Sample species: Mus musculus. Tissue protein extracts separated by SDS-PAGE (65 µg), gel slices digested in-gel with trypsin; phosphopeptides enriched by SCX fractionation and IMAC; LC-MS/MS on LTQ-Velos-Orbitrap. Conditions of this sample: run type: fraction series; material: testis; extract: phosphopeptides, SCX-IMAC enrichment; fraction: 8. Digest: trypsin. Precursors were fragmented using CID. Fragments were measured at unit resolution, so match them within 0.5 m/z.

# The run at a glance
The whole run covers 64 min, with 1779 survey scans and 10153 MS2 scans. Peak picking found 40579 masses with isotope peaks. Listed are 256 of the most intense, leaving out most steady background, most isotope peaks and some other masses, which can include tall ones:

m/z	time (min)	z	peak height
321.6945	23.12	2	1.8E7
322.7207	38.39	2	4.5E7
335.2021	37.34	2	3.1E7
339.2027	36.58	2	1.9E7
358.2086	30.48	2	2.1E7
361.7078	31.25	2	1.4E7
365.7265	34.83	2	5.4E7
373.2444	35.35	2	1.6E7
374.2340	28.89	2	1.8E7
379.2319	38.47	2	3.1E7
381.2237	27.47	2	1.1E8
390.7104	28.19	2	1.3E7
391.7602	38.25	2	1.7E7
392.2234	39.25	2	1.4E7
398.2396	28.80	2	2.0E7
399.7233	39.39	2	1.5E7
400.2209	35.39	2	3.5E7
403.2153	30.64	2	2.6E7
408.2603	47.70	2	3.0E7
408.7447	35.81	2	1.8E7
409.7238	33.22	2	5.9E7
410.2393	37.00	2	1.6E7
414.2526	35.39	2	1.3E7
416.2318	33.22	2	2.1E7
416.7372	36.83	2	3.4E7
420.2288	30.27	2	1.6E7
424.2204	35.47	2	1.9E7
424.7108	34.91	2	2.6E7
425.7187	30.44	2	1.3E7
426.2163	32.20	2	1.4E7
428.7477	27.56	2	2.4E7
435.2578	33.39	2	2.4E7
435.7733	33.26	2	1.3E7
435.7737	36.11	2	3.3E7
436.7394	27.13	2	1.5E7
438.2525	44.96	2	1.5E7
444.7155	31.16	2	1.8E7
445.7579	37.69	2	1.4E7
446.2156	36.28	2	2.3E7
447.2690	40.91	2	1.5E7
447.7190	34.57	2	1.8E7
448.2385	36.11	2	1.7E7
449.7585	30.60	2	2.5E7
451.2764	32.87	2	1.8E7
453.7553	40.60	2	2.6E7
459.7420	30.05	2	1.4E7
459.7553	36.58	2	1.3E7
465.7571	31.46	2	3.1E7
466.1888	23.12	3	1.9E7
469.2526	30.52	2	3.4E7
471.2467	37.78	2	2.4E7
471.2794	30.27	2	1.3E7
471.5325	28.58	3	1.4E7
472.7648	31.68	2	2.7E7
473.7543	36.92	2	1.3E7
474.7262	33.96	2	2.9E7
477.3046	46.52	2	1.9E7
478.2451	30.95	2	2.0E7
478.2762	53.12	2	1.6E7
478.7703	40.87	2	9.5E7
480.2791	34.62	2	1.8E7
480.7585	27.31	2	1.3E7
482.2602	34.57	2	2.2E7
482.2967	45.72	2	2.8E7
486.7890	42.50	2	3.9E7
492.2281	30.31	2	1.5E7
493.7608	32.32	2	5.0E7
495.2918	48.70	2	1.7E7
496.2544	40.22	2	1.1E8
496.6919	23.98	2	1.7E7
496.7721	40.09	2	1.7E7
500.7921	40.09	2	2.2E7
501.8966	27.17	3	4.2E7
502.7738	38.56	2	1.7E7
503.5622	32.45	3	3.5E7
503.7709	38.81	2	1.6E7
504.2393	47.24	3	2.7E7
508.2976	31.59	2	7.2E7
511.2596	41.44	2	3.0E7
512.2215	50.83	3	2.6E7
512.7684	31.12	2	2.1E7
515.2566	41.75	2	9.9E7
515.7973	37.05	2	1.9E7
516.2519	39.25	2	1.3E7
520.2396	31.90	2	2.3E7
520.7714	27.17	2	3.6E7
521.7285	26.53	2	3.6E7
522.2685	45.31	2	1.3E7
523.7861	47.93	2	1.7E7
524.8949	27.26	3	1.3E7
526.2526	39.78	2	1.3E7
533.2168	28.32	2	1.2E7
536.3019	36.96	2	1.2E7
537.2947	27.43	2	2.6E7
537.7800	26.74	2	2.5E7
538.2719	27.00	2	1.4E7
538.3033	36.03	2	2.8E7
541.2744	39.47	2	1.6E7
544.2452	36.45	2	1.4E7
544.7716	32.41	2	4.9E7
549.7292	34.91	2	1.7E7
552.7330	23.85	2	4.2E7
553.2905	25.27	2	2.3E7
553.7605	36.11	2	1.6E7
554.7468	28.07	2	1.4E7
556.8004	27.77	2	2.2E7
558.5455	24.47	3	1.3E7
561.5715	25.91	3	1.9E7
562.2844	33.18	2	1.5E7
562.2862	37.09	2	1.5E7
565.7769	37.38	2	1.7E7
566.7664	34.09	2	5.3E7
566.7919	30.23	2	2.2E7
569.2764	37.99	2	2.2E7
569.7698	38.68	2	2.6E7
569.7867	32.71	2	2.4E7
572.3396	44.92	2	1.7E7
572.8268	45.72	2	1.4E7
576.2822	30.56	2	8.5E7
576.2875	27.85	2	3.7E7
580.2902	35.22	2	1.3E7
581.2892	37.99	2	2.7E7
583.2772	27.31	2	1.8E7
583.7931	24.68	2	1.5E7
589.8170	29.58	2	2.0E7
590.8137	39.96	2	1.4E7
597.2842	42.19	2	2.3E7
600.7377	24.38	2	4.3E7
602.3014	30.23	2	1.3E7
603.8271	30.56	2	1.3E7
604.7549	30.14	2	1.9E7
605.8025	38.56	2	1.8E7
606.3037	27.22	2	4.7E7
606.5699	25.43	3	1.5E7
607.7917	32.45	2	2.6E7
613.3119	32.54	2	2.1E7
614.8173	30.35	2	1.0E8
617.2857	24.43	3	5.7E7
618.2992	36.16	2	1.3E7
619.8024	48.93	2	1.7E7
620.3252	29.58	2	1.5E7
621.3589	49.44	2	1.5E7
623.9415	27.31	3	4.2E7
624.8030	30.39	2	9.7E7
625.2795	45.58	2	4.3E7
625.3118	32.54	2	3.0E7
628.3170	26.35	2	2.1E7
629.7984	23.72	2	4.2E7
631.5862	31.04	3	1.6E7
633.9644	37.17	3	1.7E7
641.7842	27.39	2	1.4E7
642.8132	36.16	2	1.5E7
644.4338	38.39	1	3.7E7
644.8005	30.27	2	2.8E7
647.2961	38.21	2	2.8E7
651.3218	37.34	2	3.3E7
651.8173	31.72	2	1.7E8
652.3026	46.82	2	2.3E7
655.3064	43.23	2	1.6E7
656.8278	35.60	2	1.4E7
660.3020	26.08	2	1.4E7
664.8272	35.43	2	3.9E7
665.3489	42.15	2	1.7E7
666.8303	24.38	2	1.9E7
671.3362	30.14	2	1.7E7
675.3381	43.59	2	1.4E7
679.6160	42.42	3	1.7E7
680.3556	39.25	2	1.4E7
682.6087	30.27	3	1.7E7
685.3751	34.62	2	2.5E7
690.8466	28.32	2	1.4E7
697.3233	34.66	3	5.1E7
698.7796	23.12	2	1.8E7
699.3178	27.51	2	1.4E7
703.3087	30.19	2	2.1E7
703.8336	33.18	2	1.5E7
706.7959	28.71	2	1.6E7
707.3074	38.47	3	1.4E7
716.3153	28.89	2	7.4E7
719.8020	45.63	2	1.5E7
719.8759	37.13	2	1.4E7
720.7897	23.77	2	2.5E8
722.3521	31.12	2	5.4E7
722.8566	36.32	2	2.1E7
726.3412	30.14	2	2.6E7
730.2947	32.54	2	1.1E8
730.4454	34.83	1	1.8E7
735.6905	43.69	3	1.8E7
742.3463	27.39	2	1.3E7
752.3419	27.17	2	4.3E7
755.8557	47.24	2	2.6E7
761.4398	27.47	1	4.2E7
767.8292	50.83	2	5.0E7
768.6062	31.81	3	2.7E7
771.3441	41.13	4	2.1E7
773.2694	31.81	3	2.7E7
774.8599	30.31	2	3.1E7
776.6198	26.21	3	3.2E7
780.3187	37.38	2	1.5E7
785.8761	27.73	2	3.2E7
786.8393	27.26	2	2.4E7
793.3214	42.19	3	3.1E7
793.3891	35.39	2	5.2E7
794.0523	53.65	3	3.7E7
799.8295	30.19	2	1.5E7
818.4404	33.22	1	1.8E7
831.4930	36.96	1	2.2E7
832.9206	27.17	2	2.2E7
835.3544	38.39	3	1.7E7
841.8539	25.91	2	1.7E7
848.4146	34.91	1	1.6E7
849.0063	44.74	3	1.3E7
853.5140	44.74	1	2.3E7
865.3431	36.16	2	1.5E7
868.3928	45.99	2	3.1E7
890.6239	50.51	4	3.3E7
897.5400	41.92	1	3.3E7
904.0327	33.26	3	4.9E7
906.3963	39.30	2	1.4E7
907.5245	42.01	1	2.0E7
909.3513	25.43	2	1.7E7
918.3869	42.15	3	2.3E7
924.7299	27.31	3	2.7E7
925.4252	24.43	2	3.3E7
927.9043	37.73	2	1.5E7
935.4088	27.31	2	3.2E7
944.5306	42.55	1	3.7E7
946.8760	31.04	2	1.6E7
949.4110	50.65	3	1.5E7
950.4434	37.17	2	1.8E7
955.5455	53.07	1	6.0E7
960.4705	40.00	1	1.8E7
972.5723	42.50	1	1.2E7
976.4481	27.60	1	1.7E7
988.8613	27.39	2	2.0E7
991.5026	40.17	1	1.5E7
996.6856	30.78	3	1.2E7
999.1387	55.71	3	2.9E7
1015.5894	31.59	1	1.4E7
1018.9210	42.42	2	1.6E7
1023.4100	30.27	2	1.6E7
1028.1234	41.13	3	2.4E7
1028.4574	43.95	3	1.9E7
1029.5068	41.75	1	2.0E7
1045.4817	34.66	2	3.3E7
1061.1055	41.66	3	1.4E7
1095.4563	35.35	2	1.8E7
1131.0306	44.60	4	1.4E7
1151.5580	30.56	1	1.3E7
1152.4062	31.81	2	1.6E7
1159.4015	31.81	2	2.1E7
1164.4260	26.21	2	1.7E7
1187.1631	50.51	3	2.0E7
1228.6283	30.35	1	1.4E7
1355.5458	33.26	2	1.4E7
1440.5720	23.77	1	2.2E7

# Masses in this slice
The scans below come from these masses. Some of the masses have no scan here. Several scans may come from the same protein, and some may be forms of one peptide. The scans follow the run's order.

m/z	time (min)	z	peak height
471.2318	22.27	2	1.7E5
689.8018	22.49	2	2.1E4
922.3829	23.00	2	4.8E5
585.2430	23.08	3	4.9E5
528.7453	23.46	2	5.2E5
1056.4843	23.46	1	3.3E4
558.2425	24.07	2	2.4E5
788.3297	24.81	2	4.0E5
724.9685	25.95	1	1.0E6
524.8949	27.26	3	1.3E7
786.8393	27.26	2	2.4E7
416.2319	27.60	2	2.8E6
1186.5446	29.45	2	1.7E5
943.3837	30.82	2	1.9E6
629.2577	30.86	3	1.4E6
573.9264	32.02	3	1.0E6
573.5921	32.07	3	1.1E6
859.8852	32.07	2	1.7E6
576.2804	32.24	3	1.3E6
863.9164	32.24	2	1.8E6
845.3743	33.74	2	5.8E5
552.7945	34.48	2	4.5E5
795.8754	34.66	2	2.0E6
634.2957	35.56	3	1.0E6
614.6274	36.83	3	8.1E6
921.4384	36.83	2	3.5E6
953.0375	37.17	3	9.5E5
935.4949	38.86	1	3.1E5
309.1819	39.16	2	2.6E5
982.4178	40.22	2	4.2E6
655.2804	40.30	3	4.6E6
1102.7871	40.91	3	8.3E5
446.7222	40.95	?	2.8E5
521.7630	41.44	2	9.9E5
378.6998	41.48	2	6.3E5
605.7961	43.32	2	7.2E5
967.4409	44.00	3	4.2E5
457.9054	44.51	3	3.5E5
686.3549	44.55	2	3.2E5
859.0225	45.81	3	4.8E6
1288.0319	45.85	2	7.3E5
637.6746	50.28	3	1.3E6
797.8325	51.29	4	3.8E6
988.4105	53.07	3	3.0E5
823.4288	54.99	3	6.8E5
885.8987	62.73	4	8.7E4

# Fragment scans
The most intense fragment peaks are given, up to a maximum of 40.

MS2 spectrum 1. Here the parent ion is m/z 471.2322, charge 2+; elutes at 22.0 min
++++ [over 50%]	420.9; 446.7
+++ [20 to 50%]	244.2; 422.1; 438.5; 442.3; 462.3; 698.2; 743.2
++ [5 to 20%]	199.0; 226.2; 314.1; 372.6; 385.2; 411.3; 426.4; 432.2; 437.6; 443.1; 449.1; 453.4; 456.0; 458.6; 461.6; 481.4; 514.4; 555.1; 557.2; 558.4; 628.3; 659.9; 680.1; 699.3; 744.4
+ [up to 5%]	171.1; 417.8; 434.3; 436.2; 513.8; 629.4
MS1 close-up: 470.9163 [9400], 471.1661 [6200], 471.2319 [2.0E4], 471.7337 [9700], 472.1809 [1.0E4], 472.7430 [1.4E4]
Fragment assignments: 244.2 [y2 +PK], 557.2 [y5 +SPE], 628.3 [y6 +A], 743.2 [y7 +D], 420.9 [y8++ +P], 199.0 [b2 +TP], 314.1 [b3 +D], 385.2 [b4 +A], 698.2 [b7 +SPE], 171.1 [a2], 462.3 [prec-H2O++], 558.4 [y5 isotope], 629.4 [y6 isotope], 699.3 [b7 isotope], 744.4 [y7 isotope]
Proposed peptide: TPDASPEPK (confidence 0.99)
Source protein: 26S proteasome non-ATPase regulatory subunit 1 (Psmd1, Q3TXS7)

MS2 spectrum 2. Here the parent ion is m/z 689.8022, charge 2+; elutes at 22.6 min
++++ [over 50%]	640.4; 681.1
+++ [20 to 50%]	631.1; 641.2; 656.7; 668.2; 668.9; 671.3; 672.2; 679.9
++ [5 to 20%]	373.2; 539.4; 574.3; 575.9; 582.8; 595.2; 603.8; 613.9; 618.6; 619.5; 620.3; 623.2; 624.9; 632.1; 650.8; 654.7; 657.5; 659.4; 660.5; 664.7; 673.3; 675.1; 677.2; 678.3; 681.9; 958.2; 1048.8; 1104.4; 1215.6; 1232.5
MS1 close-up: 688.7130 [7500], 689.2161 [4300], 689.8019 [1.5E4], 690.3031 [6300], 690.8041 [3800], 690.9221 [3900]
Fragment assignments: 539.4 [y9++], 603.8 [y10++ +E], 373.2 [b3 +[Carbamyl]-EEA], 631.1 [b5 +EE], 1104.4 [b9], 1232.5 [b10 +K], 1215.6 [b10-NH3], 681.1 [prec-H2O++]
Proposed peptide: [Carbamyl]-EEAEEKSEEKQ (confidence 0.80) / none of these (confidence 0.20)
Source protein: Ran-specific GTPase-activating protein (Ranbp1, P34022), if the peptide is right

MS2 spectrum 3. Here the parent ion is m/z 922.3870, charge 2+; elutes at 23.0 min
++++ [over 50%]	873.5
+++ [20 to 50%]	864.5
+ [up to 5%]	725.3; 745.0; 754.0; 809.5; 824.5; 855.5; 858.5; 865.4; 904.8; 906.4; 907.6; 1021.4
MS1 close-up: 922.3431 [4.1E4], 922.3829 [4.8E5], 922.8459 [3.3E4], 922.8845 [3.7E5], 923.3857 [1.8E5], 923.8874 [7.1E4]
Fragment assignments: 1021.4 [y9], 725.3 [b7-H3PO4], 873.5 [prec-H3PO4++]
Proposed peptide: [Gln->pyro-Glu]-QKS[Phospho]VSDDDSEETQKGK (confidence 0.30) / [Gln->pyro-Glu]-QKSVS[Phospho]DDDSEETQKGK (confidence 0.25) / none of these (confidence 0.45)
Source protein: Synaptonemal complex protein 2 (Sycp2, Q9CUU3), if the peptide is right

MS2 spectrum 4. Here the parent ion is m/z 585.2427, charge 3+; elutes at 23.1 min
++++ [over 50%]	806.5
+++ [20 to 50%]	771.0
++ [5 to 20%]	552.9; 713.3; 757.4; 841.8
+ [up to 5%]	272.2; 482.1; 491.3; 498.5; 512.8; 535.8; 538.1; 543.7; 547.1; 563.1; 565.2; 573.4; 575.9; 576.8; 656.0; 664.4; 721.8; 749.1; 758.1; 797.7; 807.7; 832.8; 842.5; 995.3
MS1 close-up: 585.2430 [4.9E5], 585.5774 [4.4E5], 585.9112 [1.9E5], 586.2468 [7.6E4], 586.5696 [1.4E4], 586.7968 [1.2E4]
Fragment assignments: 498.5 [y8++], 563.1 [y9++ +E], 656.0 [y11++ +GE], 713.3 [y12++ +D], 771.0 [y13++ +D], 806.5 [y14++ +A], 538.1 [y14+++], 841.8 [y15++ +A], 721.8 [y13-H3PO4++], 757.4 [y14-H3PO4++], 552.9 [prec-H3PO4+++]
Proposed peptide: AAADDGEEPKS[Phospho]EPETK (confidence 0.70) / AAADDGEEPKSEPET[Phospho]K (confidence 0.30)
Source protein: DNA repair nuclease/redox regulator APEX1 (Apex1, P28352)

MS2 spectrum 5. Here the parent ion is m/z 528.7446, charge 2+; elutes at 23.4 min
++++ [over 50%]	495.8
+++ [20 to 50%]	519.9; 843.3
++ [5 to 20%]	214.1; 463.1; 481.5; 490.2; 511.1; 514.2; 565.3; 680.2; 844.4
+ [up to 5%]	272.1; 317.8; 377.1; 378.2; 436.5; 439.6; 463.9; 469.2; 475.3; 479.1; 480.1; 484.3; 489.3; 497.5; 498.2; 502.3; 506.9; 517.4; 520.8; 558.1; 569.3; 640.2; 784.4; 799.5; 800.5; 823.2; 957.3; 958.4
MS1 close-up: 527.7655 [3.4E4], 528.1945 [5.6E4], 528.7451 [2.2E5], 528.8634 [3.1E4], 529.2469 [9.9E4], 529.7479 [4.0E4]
Fragment assignments: 680.2 [y6], 843.3 [y7 +Y], 957.3 [y8 +N], 479.1 [y8++], 214.1 [b2 +VN], 377.1 [b3 +Y], 823.2 [b7], 519.9 [prec-H2O++], 844.4 [y7 isotope], 958.4 [y8 isotope]
Proposed peptide: VNYDTTESK (confidence 0.90)
Source protein: U1 small nuclear ribonucleoprotein 70 kDa (Snrnp70, Q62376)

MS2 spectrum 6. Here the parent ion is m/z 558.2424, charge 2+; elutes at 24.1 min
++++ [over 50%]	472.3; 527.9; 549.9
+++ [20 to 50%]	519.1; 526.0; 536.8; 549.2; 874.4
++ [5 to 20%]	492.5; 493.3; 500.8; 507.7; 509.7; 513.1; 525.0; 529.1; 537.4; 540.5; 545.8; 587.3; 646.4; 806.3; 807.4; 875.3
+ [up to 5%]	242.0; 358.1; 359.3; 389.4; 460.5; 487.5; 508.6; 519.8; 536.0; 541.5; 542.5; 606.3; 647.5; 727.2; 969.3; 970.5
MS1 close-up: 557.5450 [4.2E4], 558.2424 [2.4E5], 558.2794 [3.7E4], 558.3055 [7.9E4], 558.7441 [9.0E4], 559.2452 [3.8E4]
Fragment assignments: 389.4 [y3 +LEK], 646.4 [y5 +EQ], 806.3 [y6 +C[Carbamidomethyl]], 472.3 [y7++ +H], 727.2 [b5], 969.3 [b7 +LE], 549.2 [prec-H2O++], 807.4 [y6 isotope], 970.5 [b7 isotope]
Proposed peptide: [Carbamyl]-EHC[Carbamidomethyl]EQLEK (confidence 0.70) / none of these (confidence 0.30)
Source protein: Cytochrome b-c1 complex subunit 6, mitochondrial (Uqcrh, P99028), if the peptide is right

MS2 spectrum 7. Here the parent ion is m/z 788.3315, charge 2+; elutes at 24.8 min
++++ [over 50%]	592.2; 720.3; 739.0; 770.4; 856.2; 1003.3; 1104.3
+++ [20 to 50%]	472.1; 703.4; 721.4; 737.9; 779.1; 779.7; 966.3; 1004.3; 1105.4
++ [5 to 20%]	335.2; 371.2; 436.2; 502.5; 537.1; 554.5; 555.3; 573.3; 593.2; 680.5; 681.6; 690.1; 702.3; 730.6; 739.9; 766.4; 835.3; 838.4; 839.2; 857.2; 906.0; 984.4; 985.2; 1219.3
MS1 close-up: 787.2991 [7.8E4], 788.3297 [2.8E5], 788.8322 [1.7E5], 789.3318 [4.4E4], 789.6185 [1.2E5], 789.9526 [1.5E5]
Fragment assignments: 335.2 [y2 +C[Carbamidomethyl]R], 592.2 [y4 +PC[Carbamidomethyl]], 720.3 [y5 +Q], 835.3 [y6 +D], 1003.3 [y8 +PA], 502.5 [y8++], 1104.3 [y9 +T], 1219.3 [y10 +D], 737.9 [y13++ +PGT], 472.1 [b5], 573.3 [b6 +T], 856.2 [b9 +PAD], 984.4 [b10 +Q], 702.3 [y5-H2O], 555.3 [b6-H2O], 966.3 [b10-H2O], 779.1 [prec-H2O++], 593.2 [y4 isotope], 721.4 [y5 isotope], 857.2 [b9 isotope], 985.2 [b10 isotope], 1004.3 [y8 isotope], 1105.4 [y9 isotope]
Proposed peptide: TPGTDTPADQPC[Carbamidomethyl]C[Carbamidomethyl]R (confidence 0.99)
Source protein: Endophilin-A3 (Sh3gl3, Q62421)

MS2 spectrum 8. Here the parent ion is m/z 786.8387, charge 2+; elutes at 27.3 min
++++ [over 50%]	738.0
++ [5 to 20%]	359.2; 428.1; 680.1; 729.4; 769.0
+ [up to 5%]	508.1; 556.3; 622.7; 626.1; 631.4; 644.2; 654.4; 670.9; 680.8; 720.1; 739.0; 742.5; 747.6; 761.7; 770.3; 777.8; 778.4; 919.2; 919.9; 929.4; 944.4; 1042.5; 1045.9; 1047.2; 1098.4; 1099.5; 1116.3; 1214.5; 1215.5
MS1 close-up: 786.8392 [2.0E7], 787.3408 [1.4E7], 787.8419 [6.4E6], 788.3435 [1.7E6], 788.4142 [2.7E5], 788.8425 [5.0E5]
Fragment assignments: 359.2 [y3 +PSR], 654.4 [y5 +KS[Phospho]], 769.0 [y6 +D], 1042.5 [y8 +IC[Carbamidomethyl]], 729.4 [y12++], 644.2 [b6], 919.2 [b8 +C[Carbamidomethyl]D], 1047.2 [b9 +K], 428.1 [y4-H3PO4], 556.3 [y5-H3PO4], 944.4 [y8-H3PO4], 720.1 [y12-H2O++], 626.1 [b6-H2O], 1116.3 [b10-H3PO4], 738.0 [prec-H3PO4++], 777.8 [prec-H2O++]
Proposed peptide: DVNTTIC[Carbamidomethyl]DKS[Phospho]PSR (confidence 0.98)
Source protein: Synaptonemal complex protein 2 (Sycp2, Q9CUU3)

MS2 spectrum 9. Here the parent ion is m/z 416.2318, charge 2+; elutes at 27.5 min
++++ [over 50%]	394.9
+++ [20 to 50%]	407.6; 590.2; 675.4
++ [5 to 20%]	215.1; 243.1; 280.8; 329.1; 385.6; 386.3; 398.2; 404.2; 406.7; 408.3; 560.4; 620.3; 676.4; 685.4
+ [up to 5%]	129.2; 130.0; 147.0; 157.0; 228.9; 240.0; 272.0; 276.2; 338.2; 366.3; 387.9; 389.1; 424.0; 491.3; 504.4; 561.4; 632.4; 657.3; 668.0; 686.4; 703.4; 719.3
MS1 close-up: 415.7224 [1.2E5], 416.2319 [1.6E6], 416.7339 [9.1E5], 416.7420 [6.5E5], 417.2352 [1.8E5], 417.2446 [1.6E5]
Fragment assignments: 147.0 [y1 +K], 276.2 [y2 +E], 404.2 [y3 +K], 560.4 [y5 +GV], 280.8 [y5++], 675.4 [y6 +D], 338.2 [y6++], 157.0 [b1 +[Carbamyl]-L], 272.0 [b2 +D], 329.1 [b3 +G], 685.4 [b6 +VKE], 386.3 [y3-H2O], 243.1 [y4-H2O++], 407.6 [prec-H2O++], 561.4 [y5 isotope], 676.4 [y6 isotope], 686.4 [b6 isotope]
Proposed peptide: [Carbamyl]-LDGVKEK (confidence 0.90)
Source protein: Albumin (Alb, P07724)

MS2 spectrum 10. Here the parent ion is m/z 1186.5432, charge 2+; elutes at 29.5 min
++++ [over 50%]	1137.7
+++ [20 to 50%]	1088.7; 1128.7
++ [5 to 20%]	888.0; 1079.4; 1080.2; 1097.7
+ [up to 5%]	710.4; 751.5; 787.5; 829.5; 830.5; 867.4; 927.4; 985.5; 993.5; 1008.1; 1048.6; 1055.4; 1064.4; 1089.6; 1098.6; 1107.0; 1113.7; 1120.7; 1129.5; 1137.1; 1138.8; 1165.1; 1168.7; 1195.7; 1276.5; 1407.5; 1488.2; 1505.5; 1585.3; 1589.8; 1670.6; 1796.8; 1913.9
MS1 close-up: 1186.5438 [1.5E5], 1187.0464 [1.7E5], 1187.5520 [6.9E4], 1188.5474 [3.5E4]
Fragment assignments: 829.5 [y7], 1055.4 [y9 +PE], 1505.5 [y13], 867.4 [b9], 1079.4 [b11 +PD], 1195.7 [y11-H3PO4], 1276.5 [y11-NH3], 1670.6 [b17-H3PO4], 1913.9 [b19-H3PO4], 1064.4 [b21-H3PO4++], 1137.7 [prec-H3PO4++], 830.5 [y7 isotope]
Proposed peptide: TAS[Phospho]AVAGKTPDAS[Phospho]PEPKDQTLK (confidence 0.35) / T[Phospho]ASAVAGKTPDAS[Phospho]PEPKDQTLK (confidence 0.30) / TASAVAGKT[Phospho]PDAS[Phospho]PEPKDQTLK (confidence 0.25)
Source protein: 26S proteasome non-ATPase regulatory subunit 1 (Psmd1, Q3TXS7)

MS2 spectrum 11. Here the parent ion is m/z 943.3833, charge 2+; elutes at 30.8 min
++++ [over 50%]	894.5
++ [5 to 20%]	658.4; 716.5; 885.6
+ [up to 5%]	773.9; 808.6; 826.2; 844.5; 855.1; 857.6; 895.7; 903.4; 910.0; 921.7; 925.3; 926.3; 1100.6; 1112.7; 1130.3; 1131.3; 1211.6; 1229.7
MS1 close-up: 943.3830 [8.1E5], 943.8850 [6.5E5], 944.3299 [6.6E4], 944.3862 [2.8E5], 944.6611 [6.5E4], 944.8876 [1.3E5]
Fragment assignments: 658.4 [y5], 1229.7 [y9], 716.5 [y11++ +SD], 773.9 [y12++ +D], 1130.3 [b10-H3PO4], 894.5 [prec-H3PO4++], 1131.3 [b10-H3PO4 isotope]
Proposed peptide: TAS[Phospho]DSDEQQWPEEKR (confidence 0.85) / T[Phospho]ASDSDEQQWPEEKR (confidence 0.10)
Source protein: Sister chromatid cohesion protein PDS5 homolog B (Pds5b, Q4VA53)

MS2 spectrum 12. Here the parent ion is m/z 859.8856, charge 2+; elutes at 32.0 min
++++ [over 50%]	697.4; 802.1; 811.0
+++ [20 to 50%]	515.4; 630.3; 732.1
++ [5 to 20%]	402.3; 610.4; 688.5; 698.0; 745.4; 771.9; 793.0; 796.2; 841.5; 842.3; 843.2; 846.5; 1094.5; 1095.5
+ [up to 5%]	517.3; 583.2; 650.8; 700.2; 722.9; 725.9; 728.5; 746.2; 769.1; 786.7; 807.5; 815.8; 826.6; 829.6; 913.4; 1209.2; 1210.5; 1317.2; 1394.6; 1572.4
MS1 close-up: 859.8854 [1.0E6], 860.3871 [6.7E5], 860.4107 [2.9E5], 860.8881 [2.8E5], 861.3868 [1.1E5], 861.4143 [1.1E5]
Fragment assignments: 402.3 [y4], 517.3 [y5 +D], 846.5 [y8 +SNK], 1094.5 [y10 +TF], 697.4 [y13++ +PSD], 732.1 [y14-H3PO4++], 771.9 [y14-H2O++], 610.4 [b12-H3PO4++], 688.5 [b14-H3PO4++ or y13-H2O++], 811.0 [prec-H3PO4++], 1095.5 [y10 isotope]
Proposed peptide: ASS[Phospho]PSDTFSNKDGVVK (confidence 0.95)
Source protein: Zinc finger protein 608 (Znf608, Q56A10)

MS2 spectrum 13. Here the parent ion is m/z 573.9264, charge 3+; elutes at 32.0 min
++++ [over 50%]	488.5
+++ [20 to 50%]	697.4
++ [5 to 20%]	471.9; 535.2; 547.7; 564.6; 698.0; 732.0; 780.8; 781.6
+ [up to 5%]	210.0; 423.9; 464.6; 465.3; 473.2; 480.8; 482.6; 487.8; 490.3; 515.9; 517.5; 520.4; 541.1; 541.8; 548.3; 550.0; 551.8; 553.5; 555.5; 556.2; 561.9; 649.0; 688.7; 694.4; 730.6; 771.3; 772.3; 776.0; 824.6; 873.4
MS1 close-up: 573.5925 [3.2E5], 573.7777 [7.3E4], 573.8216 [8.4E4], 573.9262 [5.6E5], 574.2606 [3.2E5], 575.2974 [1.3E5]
Fragment assignments: 547.7 [y10++], 697.4 [y13++ +PSD], 780.8 [y14++ +S[Phospho]], 480.8 [b9++], 732.0 [y14-H3PO4++]
Proposed peptide: ASS[Phospho]PSDTFSNKDGVVK picked at isotope +1 (confidence 0.95)
Source protein: Zinc finger protein 608 (Znf608, Q56A10)

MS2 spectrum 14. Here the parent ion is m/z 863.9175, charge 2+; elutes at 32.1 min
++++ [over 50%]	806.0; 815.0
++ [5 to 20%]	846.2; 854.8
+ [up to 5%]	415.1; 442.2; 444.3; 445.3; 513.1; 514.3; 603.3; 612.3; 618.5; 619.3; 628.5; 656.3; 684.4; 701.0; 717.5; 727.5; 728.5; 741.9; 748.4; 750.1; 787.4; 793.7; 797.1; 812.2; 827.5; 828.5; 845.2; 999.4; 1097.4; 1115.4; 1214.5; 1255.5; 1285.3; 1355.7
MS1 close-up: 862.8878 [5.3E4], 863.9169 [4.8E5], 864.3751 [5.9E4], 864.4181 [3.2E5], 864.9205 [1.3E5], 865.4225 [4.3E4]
Fragment assignments: 513.1 [y4], 612.3 [y5 +V], 812.2 [y7 +AE], 1115.4 [b10], 1214.5 [b11 +V], 415.1 [y4-H3PO4], 815.0 [prec-H3PO4++], 854.8 [prec-H2O++]
Proposed peptide: EVQTSELKAEVAS[Phospho]QK (confidence 0.99)
Source protein: Band 4.1-like protein 2 (Epb41l2, O70318)

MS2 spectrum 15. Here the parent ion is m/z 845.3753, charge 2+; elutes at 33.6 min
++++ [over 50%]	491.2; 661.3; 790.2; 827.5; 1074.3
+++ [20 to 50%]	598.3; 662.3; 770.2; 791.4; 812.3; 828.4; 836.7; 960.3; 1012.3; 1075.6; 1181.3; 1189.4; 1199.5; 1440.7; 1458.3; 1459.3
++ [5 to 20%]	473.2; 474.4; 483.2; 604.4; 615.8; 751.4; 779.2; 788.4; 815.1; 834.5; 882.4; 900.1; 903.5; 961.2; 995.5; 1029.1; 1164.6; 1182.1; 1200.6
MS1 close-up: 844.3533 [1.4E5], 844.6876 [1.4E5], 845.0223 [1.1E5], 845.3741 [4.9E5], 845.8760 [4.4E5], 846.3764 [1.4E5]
Fragment assignments: 491.2 [y5], 604.4 [y6 +L], 661.3 [y7 +G], 790.2 [y8 +E], 903.5 [y9 +L], 960.3 [y10 +G], 1074.3 [y11 +N], 1189.4 [y12 +D], 788.4 [y17++], 900.1 [b11], 1199.5 [b14 +EGL], 1458.3 [b17 +GSD], 483.2 [b7-H2O], 770.2 [b10-NH3], 882.4 [b11-H2O], 1012.3 [b12-NH3], 1181.3 [b14-H2O], 473.2 [a7 or y5-H2O], 836.7 [prec-H2O++], 662.3 [y7 isotope], 791.4 [y8 isotope], 961.2 [y10 isotope], 1200.6 [b14 isotope], 1459.3 [b17 isotope]
Proposed peptide: GGGGSGQDNGLEGLGSDGR (confidence 0.99)
Source protein: U1 small nuclear ribonucleoprotein 70 kDa (Snrnp70, Q62376)

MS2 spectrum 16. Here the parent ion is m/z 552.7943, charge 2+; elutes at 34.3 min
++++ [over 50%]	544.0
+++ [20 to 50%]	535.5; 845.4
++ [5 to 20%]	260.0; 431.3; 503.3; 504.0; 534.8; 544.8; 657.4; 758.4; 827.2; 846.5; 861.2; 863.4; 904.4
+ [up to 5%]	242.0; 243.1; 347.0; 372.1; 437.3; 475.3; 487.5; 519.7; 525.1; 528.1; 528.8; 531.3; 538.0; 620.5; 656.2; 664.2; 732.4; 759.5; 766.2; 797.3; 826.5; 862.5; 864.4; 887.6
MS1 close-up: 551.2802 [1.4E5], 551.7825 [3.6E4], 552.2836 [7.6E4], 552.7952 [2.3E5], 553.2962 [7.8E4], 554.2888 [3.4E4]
Fragment assignments: 431.3 [y4], 758.4 [y7 +TLI], 845.4 [y8 +S], 260.0 [b2 +MQ], 347.0 [b3 +S], 242.0 [b2-H2O], 243.1 [b2-NH3], 656.2 [b6-H2O], 544.0 [prec-H2O++], 846.5 [y8 isotope]
Proposed peptide: MQSTLINAAR (confidence 0.95)
Source protein: DNA mismatch repair protein Msh2 (Msh2, P43247)

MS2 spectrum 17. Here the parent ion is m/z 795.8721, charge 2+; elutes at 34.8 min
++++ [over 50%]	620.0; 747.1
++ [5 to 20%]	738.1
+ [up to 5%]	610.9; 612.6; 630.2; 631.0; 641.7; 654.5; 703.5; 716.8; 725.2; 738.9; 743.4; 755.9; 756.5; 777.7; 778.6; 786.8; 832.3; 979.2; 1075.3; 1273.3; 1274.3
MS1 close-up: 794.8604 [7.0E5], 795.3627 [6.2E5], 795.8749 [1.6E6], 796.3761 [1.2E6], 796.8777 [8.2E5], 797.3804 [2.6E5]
Fragment assignments: 620.0 [y11++], 610.9 [y11-H2O++], 747.1 [prec-H3PO4++], 786.8 [prec-H2O++]
Proposed peptide: ANS[Phospho]PPREFPPATAR (confidence 0.90)
Source protein: Proteasome inhibitor PI31 subunit (Psmf1, Q8BHL8)

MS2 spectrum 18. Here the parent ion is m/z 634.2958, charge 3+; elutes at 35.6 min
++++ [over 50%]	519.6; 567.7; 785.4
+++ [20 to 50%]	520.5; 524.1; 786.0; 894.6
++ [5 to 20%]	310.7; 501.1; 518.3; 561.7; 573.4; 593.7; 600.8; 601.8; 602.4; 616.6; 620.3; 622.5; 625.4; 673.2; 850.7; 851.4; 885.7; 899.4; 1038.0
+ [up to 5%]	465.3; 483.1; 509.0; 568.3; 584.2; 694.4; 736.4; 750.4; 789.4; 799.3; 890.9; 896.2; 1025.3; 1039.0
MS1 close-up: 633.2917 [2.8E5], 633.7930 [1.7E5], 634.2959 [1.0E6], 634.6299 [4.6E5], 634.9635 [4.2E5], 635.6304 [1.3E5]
Fragment assignments: 620.3 [y5], 310.7 [y5++], 593.7 [y10++], 785.4 [y14++], 524.1 [y14+++], 851.4 [y15++ +M], 567.7 [y15+++], 894.6 [y16++ +S], 736.4 [y14-H3PO4++], 561.7 [y15-H2O+++], 601.8 [prec-H3PO4+++]
Proposed peptide: LSMPQSAAVNTT[Phospho]PPHNR (confidence 0.75) / LSMPQSAAVNT[Phospho]TPPHNR (confidence 0.20) / LSMPQS[Phospho]AAVNTTPPHNR (confidence 0.05)
Source protein: Ral GTPase-activating protein subunit beta (Ralgapb, Q8BQZ4)

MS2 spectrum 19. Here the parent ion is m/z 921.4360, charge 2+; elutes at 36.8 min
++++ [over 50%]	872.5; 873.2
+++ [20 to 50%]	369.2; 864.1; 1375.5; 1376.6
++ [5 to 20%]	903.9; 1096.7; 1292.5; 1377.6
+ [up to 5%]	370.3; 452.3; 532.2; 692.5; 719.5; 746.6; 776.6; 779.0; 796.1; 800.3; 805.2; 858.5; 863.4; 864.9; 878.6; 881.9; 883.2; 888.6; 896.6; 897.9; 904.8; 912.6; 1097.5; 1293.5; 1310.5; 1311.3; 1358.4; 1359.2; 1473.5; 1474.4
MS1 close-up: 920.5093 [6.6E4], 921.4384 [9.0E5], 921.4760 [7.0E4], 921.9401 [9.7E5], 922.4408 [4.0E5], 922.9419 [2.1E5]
Fragment assignments: 369.2 [y3 +PPR], 883.2 [b8], 1096.7 [b10 +GR], 1292.5 [b12 +PV], 1473.5 [b13 +T[Phospho]], 452.3 [y4-H3PO4], 532.2 [y4-H2O], 1375.5 [b13-H3PO4], 872.5 [prec-H3PO4++], 370.3 [y3 isotope], 1293.5 [b12 isotope], 1376.6 [b13-H3PO4 isotope], 1474.4 [b13 isotope]
Proposed peptide: YQYGGLNSGRPVT[Phospho]PPR (confidence 0.90)
Source protein: Serine/threonine-protein phosphatase PP1-beta catalytic subunit (Ppp1cb, P62141)

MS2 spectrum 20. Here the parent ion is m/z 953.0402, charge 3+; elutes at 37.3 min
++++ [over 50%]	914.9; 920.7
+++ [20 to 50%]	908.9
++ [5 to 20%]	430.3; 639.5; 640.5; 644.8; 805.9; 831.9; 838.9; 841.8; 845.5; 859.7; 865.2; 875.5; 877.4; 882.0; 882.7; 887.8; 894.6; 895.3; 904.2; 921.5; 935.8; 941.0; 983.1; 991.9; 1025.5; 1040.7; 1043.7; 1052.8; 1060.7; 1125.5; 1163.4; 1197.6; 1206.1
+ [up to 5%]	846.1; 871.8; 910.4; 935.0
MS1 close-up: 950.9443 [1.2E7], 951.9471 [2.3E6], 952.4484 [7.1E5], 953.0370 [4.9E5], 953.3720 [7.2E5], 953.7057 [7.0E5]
Fragment assignments: 639.5 [y6], 1125.5 [y10], 644.8 [y11++ +Y], 1040.7 [y17++], 1163.4 [y19++ +MD], 877.4 [y22+++ +SSE], 983.1 [b16++], 875.5 [y8-H2O], 1060.7 [b18-H3PO4++], 920.7 [prec-H3PO4+++]
Proposed peptide: LDSSEMDHS[Phospho]ENEDYTMSS[Phospho]PLPGKK (confidence 0.30) / LDSSEMDHSENEDYTMS[Phospho]S[Phospho]PLPGKK (confidence 0.10) / LDSS[Phospho]EMDHSENEDYTMSS[Phospho]PLPGKK (confidence 0.10) / LDS[Phospho]SEMDHSENEDYTMSS[Phospho]PLPGKK (confidence 0.10) / none of these (confidence 0.40)
Source protein: Sister chromatid cohesion protein PDS5 homolog B (Pds5b, Q4VA53), if the peptide is right

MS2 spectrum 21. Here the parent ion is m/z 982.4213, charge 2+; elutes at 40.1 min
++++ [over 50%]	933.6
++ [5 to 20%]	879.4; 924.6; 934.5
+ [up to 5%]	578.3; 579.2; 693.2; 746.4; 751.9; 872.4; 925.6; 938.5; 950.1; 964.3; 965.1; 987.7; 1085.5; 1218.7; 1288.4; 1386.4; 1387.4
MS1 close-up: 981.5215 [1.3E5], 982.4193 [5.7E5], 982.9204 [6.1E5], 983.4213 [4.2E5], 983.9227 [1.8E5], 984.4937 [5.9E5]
Fragment assignments: 578.3 [y6], 879.4 [y9 +GED], 746.4 [b6], 1085.5 [b9 +GS[Phospho]D], 1386.4 [b12 +GED], 872.4 [b8-H3PO4], 933.6 [prec-H3PO4++], 579.2 [y6 isotope], 1387.4 [b12 isotope]
Proposed peptide: SFEILRGS[Phospho]DGEDSASGEK (confidence 0.90)
Source protein: Separin (Espl1, P60330)

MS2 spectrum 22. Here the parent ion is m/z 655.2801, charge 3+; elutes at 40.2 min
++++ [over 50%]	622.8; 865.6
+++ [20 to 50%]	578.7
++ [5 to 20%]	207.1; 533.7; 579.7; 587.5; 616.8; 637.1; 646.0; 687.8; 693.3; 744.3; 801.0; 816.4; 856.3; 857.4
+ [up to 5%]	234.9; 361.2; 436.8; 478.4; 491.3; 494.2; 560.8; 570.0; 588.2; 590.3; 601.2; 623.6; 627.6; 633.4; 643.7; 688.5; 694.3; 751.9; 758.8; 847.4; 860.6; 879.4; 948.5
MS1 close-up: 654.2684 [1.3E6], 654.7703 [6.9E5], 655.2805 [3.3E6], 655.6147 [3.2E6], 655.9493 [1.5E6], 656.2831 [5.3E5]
Fragment assignments: 491.3 [y5], 578.7 [y6 +S], 693.3 [y7 +D], 879.4 [y9 +GE], 687.8 [y13++], 744.3 [y14++ +L], 801.0 [y15++ +I], 865.6 [y16++ +E], 234.9 [b2 +SF], 590.3 [b5 +EIL], 560.8 [y12-H3PO4++], 751.9 [y15-H3PO4++], 856.3 [y16-H2O++], 436.8 [b8-H3PO4++], 494.2 [b9-H3PO4++], 587.5 [b11-H3PO4++], 688.5 [b13-H3PO4++], 860.6 [b17-H3PO4++], 207.1 [a2], 816.4 [b15++ or y16-H3PO4++], 622.8 [prec-H3PO4+++], 579.7 [y6 isotope], 694.3 [y7 isotope]
Proposed peptide: SFEILRGS[Phospho]DGEDSASGEK (confidence 0.99)
Source protein: Separin (Espl1, P60330)

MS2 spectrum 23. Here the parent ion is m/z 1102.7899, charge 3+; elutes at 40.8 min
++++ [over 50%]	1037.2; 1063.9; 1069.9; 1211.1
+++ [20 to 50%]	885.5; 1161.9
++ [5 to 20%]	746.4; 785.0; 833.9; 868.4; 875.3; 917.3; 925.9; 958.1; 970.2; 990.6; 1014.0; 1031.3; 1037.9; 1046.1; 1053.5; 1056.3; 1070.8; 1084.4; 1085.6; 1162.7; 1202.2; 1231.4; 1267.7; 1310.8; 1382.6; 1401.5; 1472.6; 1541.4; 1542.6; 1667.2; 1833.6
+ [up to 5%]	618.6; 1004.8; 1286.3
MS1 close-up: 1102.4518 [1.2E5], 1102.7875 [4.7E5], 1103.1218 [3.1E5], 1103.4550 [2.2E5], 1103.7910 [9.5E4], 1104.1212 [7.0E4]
Fragment assignments: 746.4 [y6], 875.3 [y7 +E], 1286.3 [y10 +DS[Phospho]E], 833.9 [y14++], 1833.6 [y15 +S[Phospho]], 1211.1 [y20++], 1267.7 [y21++ +I], 885.5 [b8], 785.0 [y14-H3PO4++], 925.9 [y16-H3PO4++], 990.6 [y17-H3PO4++], 1056.3 [y18-H3PO4++], 1202.2 [y20-H2O++], 958.1 [b17-H2O++], 1231.4 [b22-H3PO4++], 1472.6 [y12 or b13], 1069.9 [prec-H3PO4+++]
Proposed peptide: NTTKPETIPDMEDS[Phospho]PPVSDS[Phospho]EEQQESVR picked at isotope +1 (confidence 0.55) / NTTKPETIPDMEDS[Phospho]PPVS[Phospho]DSEEQQESVR picked at isotope +1 (confidence 0.40)
Source protein: Death-inducer obliterator 1 (Dido1, Q8C9B9)

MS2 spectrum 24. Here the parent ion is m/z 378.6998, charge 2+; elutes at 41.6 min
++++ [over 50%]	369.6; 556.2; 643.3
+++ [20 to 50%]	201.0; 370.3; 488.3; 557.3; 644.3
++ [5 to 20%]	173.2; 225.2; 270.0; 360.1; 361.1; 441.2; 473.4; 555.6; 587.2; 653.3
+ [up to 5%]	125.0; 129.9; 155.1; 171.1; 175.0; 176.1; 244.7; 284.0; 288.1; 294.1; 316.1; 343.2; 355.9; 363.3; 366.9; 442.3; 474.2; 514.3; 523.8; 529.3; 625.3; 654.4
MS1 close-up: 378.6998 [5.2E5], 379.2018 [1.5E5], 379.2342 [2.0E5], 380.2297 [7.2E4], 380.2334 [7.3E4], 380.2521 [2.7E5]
Fragment assignments: nothing assigned
Proposed peptide: unassigned

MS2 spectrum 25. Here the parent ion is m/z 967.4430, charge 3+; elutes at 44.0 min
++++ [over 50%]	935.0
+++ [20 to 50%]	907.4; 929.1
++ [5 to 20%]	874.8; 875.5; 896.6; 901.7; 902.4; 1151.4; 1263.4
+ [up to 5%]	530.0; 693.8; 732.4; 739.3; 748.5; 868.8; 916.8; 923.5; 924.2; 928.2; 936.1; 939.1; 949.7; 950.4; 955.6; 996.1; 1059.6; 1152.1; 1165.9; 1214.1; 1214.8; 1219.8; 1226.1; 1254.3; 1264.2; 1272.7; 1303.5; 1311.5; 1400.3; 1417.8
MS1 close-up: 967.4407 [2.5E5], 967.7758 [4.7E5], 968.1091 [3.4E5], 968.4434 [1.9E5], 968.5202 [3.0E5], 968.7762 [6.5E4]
Fragment assignments: 693.8 [y13++], 1151.4 [y22++], 1263.4 [y24++ +GS[Phospho]], 907.4 [y26+++ +PP], 1214.1 [y24-H3PO4++], 902.4 [b9-H3PO4], 935.0 [prec-H3PO4+++]
Proposed peptide: T[Phospho]PPGS[Phospho]PSSELSAEDQKAALNATDAVKR (confidence 0.55) / T[Phospho]PPGSPSSELS[Phospho]AEDQKAALNATDAVKR (confidence 0.05) / T[Phospho]PPGSPSS[Phospho]ELSAEDQKAALNATDAVKR (confidence 0.05) / none of these (confidence 0.35)
Source protein: Spindle and centriole-associated protein 1 (Spice1, Q8C804), if the peptide is right

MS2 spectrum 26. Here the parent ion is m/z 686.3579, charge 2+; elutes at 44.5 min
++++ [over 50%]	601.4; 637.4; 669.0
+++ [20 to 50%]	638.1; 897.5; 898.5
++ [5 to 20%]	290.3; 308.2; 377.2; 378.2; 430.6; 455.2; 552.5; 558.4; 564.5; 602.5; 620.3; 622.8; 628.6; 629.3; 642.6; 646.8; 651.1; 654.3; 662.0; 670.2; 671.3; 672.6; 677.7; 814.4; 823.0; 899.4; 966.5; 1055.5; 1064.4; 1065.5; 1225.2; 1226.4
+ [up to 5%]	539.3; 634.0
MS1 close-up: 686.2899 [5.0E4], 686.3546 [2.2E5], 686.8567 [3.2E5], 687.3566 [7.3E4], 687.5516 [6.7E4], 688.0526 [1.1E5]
Fragment assignments: 558.4 [y5], 897.5 [y8 +PEI], 1064.4 [y9 +S[Phospho]], 601.4 [y10++ +H], 308.2 [b3 +GIH], 814.4 [b7], 1055.5 [b9 +QL], 654.3 [y6-NH3], 966.5 [y9-H3PO4], 552.5 [y10-H3PO4++], 290.3 [b3-H2O], 377.2 [b4-H3PO4], 564.5 [b11-H3PO4++], 637.4 [prec-H3PO4++], 898.5 [y8 isotope], 1065.5 [y9 isotope]
Proposed peptide: GIHS[Phospho]PEIQLGLK (confidence 0.99)
Source protein: Ankyrin repeat domain-containing protein 31 (Ankrd31, A0A140LI88)

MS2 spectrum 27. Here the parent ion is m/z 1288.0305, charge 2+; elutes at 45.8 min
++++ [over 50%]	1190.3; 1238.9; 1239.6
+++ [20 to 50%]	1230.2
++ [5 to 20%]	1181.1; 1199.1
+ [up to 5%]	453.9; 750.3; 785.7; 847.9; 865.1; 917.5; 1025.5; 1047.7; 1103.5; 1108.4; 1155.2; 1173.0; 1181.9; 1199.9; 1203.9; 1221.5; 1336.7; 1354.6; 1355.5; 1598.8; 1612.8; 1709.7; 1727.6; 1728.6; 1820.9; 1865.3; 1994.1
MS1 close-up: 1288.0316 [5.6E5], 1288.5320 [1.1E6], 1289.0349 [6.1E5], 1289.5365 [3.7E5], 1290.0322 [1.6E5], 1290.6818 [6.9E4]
Fragment assignments: 1727.6 [y15], 1221.5 [b9], 1336.7 [y12-H2O], 1709.7 [y15-H2O], 750.3 [b6-H3PO4], 865.1 [b7-H3PO4], 1238.9 [prec-H3PO4++], 1728.6 [y15 isotope]
Proposed peptide: S[Phospho]RS[Phospho]IEDDEEGHLIC[Carbamidomethyl]QSGDVLR (confidence 0.90)
Source protein: Dual specificity protein kinase CLK4 (Clk4, O35493)

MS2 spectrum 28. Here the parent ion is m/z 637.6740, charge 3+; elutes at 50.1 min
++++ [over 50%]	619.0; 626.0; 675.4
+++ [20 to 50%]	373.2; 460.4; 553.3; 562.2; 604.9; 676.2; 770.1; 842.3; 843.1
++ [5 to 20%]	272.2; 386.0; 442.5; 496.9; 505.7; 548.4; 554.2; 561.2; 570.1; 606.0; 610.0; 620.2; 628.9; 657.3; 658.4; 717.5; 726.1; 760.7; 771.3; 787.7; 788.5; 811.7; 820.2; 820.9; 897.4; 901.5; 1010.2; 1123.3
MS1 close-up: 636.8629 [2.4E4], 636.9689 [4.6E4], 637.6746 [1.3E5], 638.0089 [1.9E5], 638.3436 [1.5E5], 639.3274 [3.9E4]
Fragment assignments: 272.2 [y2 +PR], 373.2 [y3 +T], 460.4 [y4 +S], 561.2 [y5 +T], 675.4 [y6 +N], 788.5 [y7 +I], 901.5 [y8 +L], 897.4 [b7], 505.7 [b8++ +L], 562.2 [b9++ +L], 619.0 [b10++ +I], 770.1 [b13++ +NTS], 820.9 [b14++ +T], 658.4 [y6-NH3], 496.9 [b8-H2O++], 553.3 [b9-H2O++], 570.1 [b10-H3PO4++], 610.0 [b10-H2O++], 717.5 [b12-H2O++], 811.7 [b14-H2O++], 820.2 [b15-H3PO4++], 604.9 [prec-H3PO4+++]
Proposed peptide: YTVRS[Phospho]PILLINTSTPR (confidence 0.75) / YT[Phospho]VRSPILLINTSTPR (confidence 0.10) / Y[Phospho]TVRSPILLINTSTPR (confidence 0.10)
Source protein: Synaptonemal complex protein 2 (Sycp2, Q9CUU3)

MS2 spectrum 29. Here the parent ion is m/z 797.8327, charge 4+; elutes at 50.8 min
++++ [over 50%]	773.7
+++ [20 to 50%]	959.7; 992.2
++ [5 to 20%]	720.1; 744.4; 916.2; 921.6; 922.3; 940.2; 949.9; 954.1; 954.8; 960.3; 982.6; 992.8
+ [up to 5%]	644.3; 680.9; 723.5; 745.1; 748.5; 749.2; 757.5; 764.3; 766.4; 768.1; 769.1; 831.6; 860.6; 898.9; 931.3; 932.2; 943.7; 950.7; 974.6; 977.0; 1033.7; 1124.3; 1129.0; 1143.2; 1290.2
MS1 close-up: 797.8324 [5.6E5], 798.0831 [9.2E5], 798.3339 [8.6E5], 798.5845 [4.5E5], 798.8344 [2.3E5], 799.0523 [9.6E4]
Fragment assignments: 1290.2 [y21++], 992.2 [y24+++ +LS[Phospho]D], 982.6 [y8-H3PO4], 959.7 [y24-H3PO4+++], 949.9 [b24-H3PO4+++], 744.4 [y18-H2O+++ or y18-NH3+++], 773.7 [prec-H3PO4++++]
Proposed peptide: TLLS[Phospho]DTETEC[Carbamidomethyl]GC[Carbamidomethyl]DDSKTDIS[Phospho]WLKEPK (confidence 0.10) / T[Phospho]LLSDTETEC[Carbamidomethyl]GC[Carbamidomethyl]DDSKTDIS[Phospho]WLKEPK (confidence 0.10) / TLLS[Phospho]DTET[Phospho]EC[Carbamidomethyl]GC[Carbamidomethyl]DDSKTDISWLKEPK (confidence 0.10) / T[Phospho]LLS[Phospho]DTETEC[Carbamidomethyl]GC[Carbamidomethyl]DDSKTDISWLKEPK (confidence 0.10) / none of these (confidence 0.60)
Source protein: Synaptonemal complex protein 2 (Sycp2, Q9CUU3), if the peptide is right

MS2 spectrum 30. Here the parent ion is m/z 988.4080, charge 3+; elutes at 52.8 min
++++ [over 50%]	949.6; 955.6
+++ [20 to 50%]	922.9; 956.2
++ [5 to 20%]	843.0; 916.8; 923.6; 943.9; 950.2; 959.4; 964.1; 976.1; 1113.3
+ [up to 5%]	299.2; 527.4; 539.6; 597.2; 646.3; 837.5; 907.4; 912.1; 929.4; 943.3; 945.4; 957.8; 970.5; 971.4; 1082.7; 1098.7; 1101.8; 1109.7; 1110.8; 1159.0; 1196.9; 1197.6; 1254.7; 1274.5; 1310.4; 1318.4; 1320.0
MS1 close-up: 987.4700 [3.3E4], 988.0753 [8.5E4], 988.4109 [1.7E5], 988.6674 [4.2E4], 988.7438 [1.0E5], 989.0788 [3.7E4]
Fragment assignments: 646.3 [y5], 843.0 [y14++], 907.4 [y15++ +E], 1113.3 [y18++ +T[Phospho]ET], 943.3 [b15++], 1159.0 [b19++], 950.2 [b8-H3PO4], 955.6 [prec-H3PO4+++]
Proposed peptide: KTLLS[Phospho]DT[Phospho]ETEC[Carbamidomethyl]GC[Carbamidomethyl]DDSKTDISWLK picked at isotope +1 (confidence 0.50) / KT[Phospho]LLS[Phospho]DTETEC[Carbamidomethyl]GC[Carbamidomethyl]DDSKTDISWLK picked at isotope +1 (confidence 0.15) / KT[Phospho]LLSDT[Phospho]ETEC[Carbamidomethyl]GC[Carbamidomethyl]DDSKTDISWLK picked at isotope +1 (confidence 0.10) / KTLLS[Phospho]DTET[Phospho]EC[Carbamidomethyl]GC[Carbamidomethyl]DDSKTDISWLK picked at isotope +1 (confidence 0.10) / none of these (confidence 0.15)
Source protein: Synaptonemal complex protein 2 (Sycp2, Q9CUU3), if the peptide is right

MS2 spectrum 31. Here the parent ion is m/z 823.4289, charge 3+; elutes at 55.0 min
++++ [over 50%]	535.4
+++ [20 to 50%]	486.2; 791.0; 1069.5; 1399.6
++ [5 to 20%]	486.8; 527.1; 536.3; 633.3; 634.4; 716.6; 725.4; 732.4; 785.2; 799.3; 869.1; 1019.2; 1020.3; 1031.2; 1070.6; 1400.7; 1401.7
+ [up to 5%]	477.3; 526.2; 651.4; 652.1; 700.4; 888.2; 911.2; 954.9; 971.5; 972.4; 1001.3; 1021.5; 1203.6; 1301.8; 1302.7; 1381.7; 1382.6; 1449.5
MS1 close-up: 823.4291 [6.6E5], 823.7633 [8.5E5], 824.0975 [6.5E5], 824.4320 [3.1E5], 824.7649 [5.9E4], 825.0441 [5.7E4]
Fragment assignments: 972.4 [y8], 486.8 [y8++], 1069.5 [y9 +P], 535.4 [y9++], 633.3 [y11++ +PV], 1449.5 [y13 +PS], 725.4 [y13++], 869.1 [y16++ +SSL], 732.4 [b6], 1203.6 [b11], 1399.6 [b13 +PV], 971.5 [y9-H3PO4], 486.2 [y9-H3PO4++], 1301.8 [b13-H3PO4], 1381.7 [b13-H2O], 651.4 [b13-H3PO4++], 791.0 [prec-H3PO4+++], 1302.7 [b13-H3PO4 isotope], 1382.6 [b13-H2O isotope], 1400.7 [b13 isotope]
Proposed peptide: KLS[Phospho]PLISSLPSPVPPLS[Phospho]PVHSR (confidence 0.55) / KLS[Phospho]PLISSLPSPVPPLSPVHS[Phospho]R (confidence 0.15) / KLSPLIS[Phospho]SLPSPVPPLS[Phospho]PVHSR (confidence 0.10) / none of these (confidence 0.20)
Source protein: AF4/FMR2 family member 1 (Aff1, O88573), if the peptide is right

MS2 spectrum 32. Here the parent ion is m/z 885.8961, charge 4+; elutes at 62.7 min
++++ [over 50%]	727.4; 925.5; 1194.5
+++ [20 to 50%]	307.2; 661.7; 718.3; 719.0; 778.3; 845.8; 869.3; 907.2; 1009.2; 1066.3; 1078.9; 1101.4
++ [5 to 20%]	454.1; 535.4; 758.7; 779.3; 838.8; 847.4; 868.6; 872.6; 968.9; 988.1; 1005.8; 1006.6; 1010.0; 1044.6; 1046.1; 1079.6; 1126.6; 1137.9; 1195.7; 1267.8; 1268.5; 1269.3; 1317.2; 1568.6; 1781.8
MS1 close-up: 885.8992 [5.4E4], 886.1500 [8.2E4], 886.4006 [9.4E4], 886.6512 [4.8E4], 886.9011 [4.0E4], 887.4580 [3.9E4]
Fragment assignments: 307.2 [y2 +C[Carbamidomethyl]K], 535.4 [y4 +EV], 778.3 [y6 +DQ], 907.2 [y7 +E], 454.1 [y7++], 1268.5 [y10 +DFV], 1044.6 [y19++], 661.7 [b11++], 727.4 [b12++ +M], 869.3 [b15++ +PAD], 925.5 [b16++ +L], 1009.2 [b18++ +PA], 1066.3 [b19++ +I], 758.7 [b21+++ +AA], 1194.5 [b22++ +D], 1267.8 [b23++ +F], 845.8 [b23+++], 1568.6 [b28++], 1046.1 [b28+++], 1078.9 [b29+++ +V], 779.3 [y6 isotope], 1269.3 [y10 isotope]
Proposed peptide: [Carbamyl]-AHC[Carbamidomethyl]LSEVEHDTMPADLPAIAADFVEDQEVC[Carbamidomethyl]K (confidence 0.30) / none of these (confidence 0.70)
Source protein: Albumin (Alb, P07724), if the peptide is right

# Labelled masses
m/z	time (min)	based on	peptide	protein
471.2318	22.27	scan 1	TPDASPEPK	Psmd1
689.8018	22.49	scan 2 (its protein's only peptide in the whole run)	[Carbamyl]-EEAEEKSEEKQ (uncertain)	Ranbp1, if the peptide is right (rests on one peptide)
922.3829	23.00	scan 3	[Gln->pyro-Glu]-QKS[Phospho]VSDDDSEETQKGK (only a guess)	Sycp2, if the peptide is right
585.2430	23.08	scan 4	AAADDGEEPKS[Phospho]EPETK (site uncertain)	Apex1
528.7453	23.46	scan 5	VNYDTTESK	Snrnp70
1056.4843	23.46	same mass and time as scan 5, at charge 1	VNYDTTESK	Snrnp70
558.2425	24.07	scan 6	[Carbamyl]-EHC[Carbamidomethyl]EQLEK (uncertain)	Uqcrh, if the peptide is right
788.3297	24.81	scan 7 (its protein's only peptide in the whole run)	TPGTDTPADQPC[Carbamidomethyl]C[Carbamidomethyl]R	Sh3gl3 (rests on one peptide)
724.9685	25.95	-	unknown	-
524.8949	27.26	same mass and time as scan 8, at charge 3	DVNTTIC[Carbamidomethyl]DKS[Phospho]PSR	Sycp2
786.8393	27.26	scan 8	DVNTTIC[Carbamidomethyl]DKS[Phospho]PSR	Sycp2
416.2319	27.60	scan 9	[Carbamyl]-LDGVKEK	Alb
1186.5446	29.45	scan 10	TAS[Phospho]AVAGKTPDAS[Phospho]PEPKDQTLK (site uncertain)	Psmd1
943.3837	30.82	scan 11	TAS[Phospho]DSDEQQWPEEKR (site uncertain)	Pds5b
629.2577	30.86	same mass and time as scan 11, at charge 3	TAS[Phospho]DSDEQQWPEEKR (site uncertain)	Pds5b
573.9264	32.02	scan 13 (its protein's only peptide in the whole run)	ASS[Phospho]PSDTFSNKDGVVK picked at isotope +1	Znf608 (rests on one peptide)
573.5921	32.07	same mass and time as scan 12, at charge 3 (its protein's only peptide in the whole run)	ASS[Phospho]PSDTFSNKDGVVK	Znf608 (rests on one peptide)
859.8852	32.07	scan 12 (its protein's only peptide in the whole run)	ASS[Phospho]PSDTFSNKDGVVK	Znf608 (rests on one peptide)
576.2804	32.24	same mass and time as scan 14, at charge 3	EVQTSELKAEVAS[Phospho]QK	Epb41l2
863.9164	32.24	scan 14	EVQTSELKAEVAS[Phospho]QK	Epb41l2
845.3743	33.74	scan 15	GGGGSGQDNGLEGLGSDGR	Snrnp70
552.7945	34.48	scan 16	MQSTLINAAR	Msh2
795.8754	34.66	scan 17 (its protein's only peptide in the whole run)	ANS[Phospho]PPREFPPATAR	Psmf1 (rests on one peptide)
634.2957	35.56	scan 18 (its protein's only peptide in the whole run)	LSMPQSAAVNTT[Phospho]PPHNR (site uncertain)	Ralgapb (rests on one peptide)
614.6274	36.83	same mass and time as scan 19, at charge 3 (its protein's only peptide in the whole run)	YQYGGLNSGRPVT[Phospho]PPR	Ppp1cb (rests on one peptide)
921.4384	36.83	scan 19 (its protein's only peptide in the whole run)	YQYGGLNSGRPVT[Phospho]PPR	Ppp1cb (rests on one peptide)
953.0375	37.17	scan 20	LDSSEMDHS[Phospho]ENEDYTMSS[Phospho]PLPGKK (only a guess)	Pds5b, if the peptide is right
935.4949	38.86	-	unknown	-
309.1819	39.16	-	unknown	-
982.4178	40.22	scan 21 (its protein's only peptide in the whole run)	SFEILRGS[Phospho]DGEDSASGEK	Espl1 (rests on one peptide)
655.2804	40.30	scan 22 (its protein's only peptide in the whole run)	SFEILRGS[Phospho]DGEDSASGEK	Espl1 (rests on one peptide)
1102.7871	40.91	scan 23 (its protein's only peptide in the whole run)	NTTKPETIPDMEDS[Phospho]PPVSDS[Phospho]EEQQESVR picked at isotope +1 (site uncertain)	Dido1 (rests on one peptide)
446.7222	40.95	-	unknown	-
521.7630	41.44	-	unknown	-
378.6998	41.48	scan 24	unknown	-
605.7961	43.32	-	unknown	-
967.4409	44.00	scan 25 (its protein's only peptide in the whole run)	T[Phospho]PPGS[Phospho]PSSELSAEDQKAALNATDAVKR (uncertain)	Spice1, if the peptide is right (rests on one peptide)
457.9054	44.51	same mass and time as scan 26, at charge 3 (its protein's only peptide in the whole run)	GIHS[Phospho]PEIQLGLK	Ankrd31 (rests on one peptide)
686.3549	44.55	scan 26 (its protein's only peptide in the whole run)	GIHS[Phospho]PEIQLGLK	Ankrd31 (rests on one peptide)
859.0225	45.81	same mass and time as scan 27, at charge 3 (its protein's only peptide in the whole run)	S[Phospho]RS[Phospho]IEDDEEGHLIC[Carbamidomethyl]QSGDVLR	Clk4 (rests on one peptide)
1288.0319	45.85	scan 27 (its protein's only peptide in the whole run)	S[Phospho]RS[Phospho]IEDDEEGHLIC[Carbamidomethyl]QSGDVLR	Clk4 (rests on one peptide)
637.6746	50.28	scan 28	YTVRS[Phospho]PILLINTSTPR (site uncertain)	Sycp2
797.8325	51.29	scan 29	TLLS[Phospho]DTETEC[Carbamidomethyl]GC[Carbamidomethyl]DDSKTDIS[Phospho]WLKEPK (only a guess)	Sycp2, if the peptide is right
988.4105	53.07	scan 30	KTLLS[Phospho]DT[Phospho]ETEC[Carbamidomethyl]GC[Carbamidomethyl]DDSKTDISWLK picked at isotope +1 (only a guess)	Sycp2, if the peptide is right
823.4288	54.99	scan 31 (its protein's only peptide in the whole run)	KLS[Phospho]PLISSLPSPVPPLS[Phospho]PVHSR (uncertain)	Aff1, if the peptide is right (rests on one peptide)
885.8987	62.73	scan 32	[Carbamyl]-AHC[Carbamidomethyl]LSEVEHDTMPADLPAIAADFVEDQEVC[Carbamidomethyl]K (only a guess)	Alb, if the peptide is right

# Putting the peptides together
- Scans 1 and 10: 2 peptides of 26S proteasome non-ATPase regulatory subunit 1 (Psmd1, Q3TXS7). These scans cover residues 303-324 of its 953 residues.
- Scans 5 and 15: 2 peptides of U1 small nuclear ribonucleoprotein 70 kDa (Snrnp70, Q62376). These scans cover residues 110-118 and 404-422 of its 448 residues.
- Scans 8 and 28: 2 peptides of Synaptonemal complex protein 2 (Sycp2, Q9CUU3). These scans cover residues 483-498 and 732-744 of its 1500 residues. Scans 3, 29 and 30 may belong here too.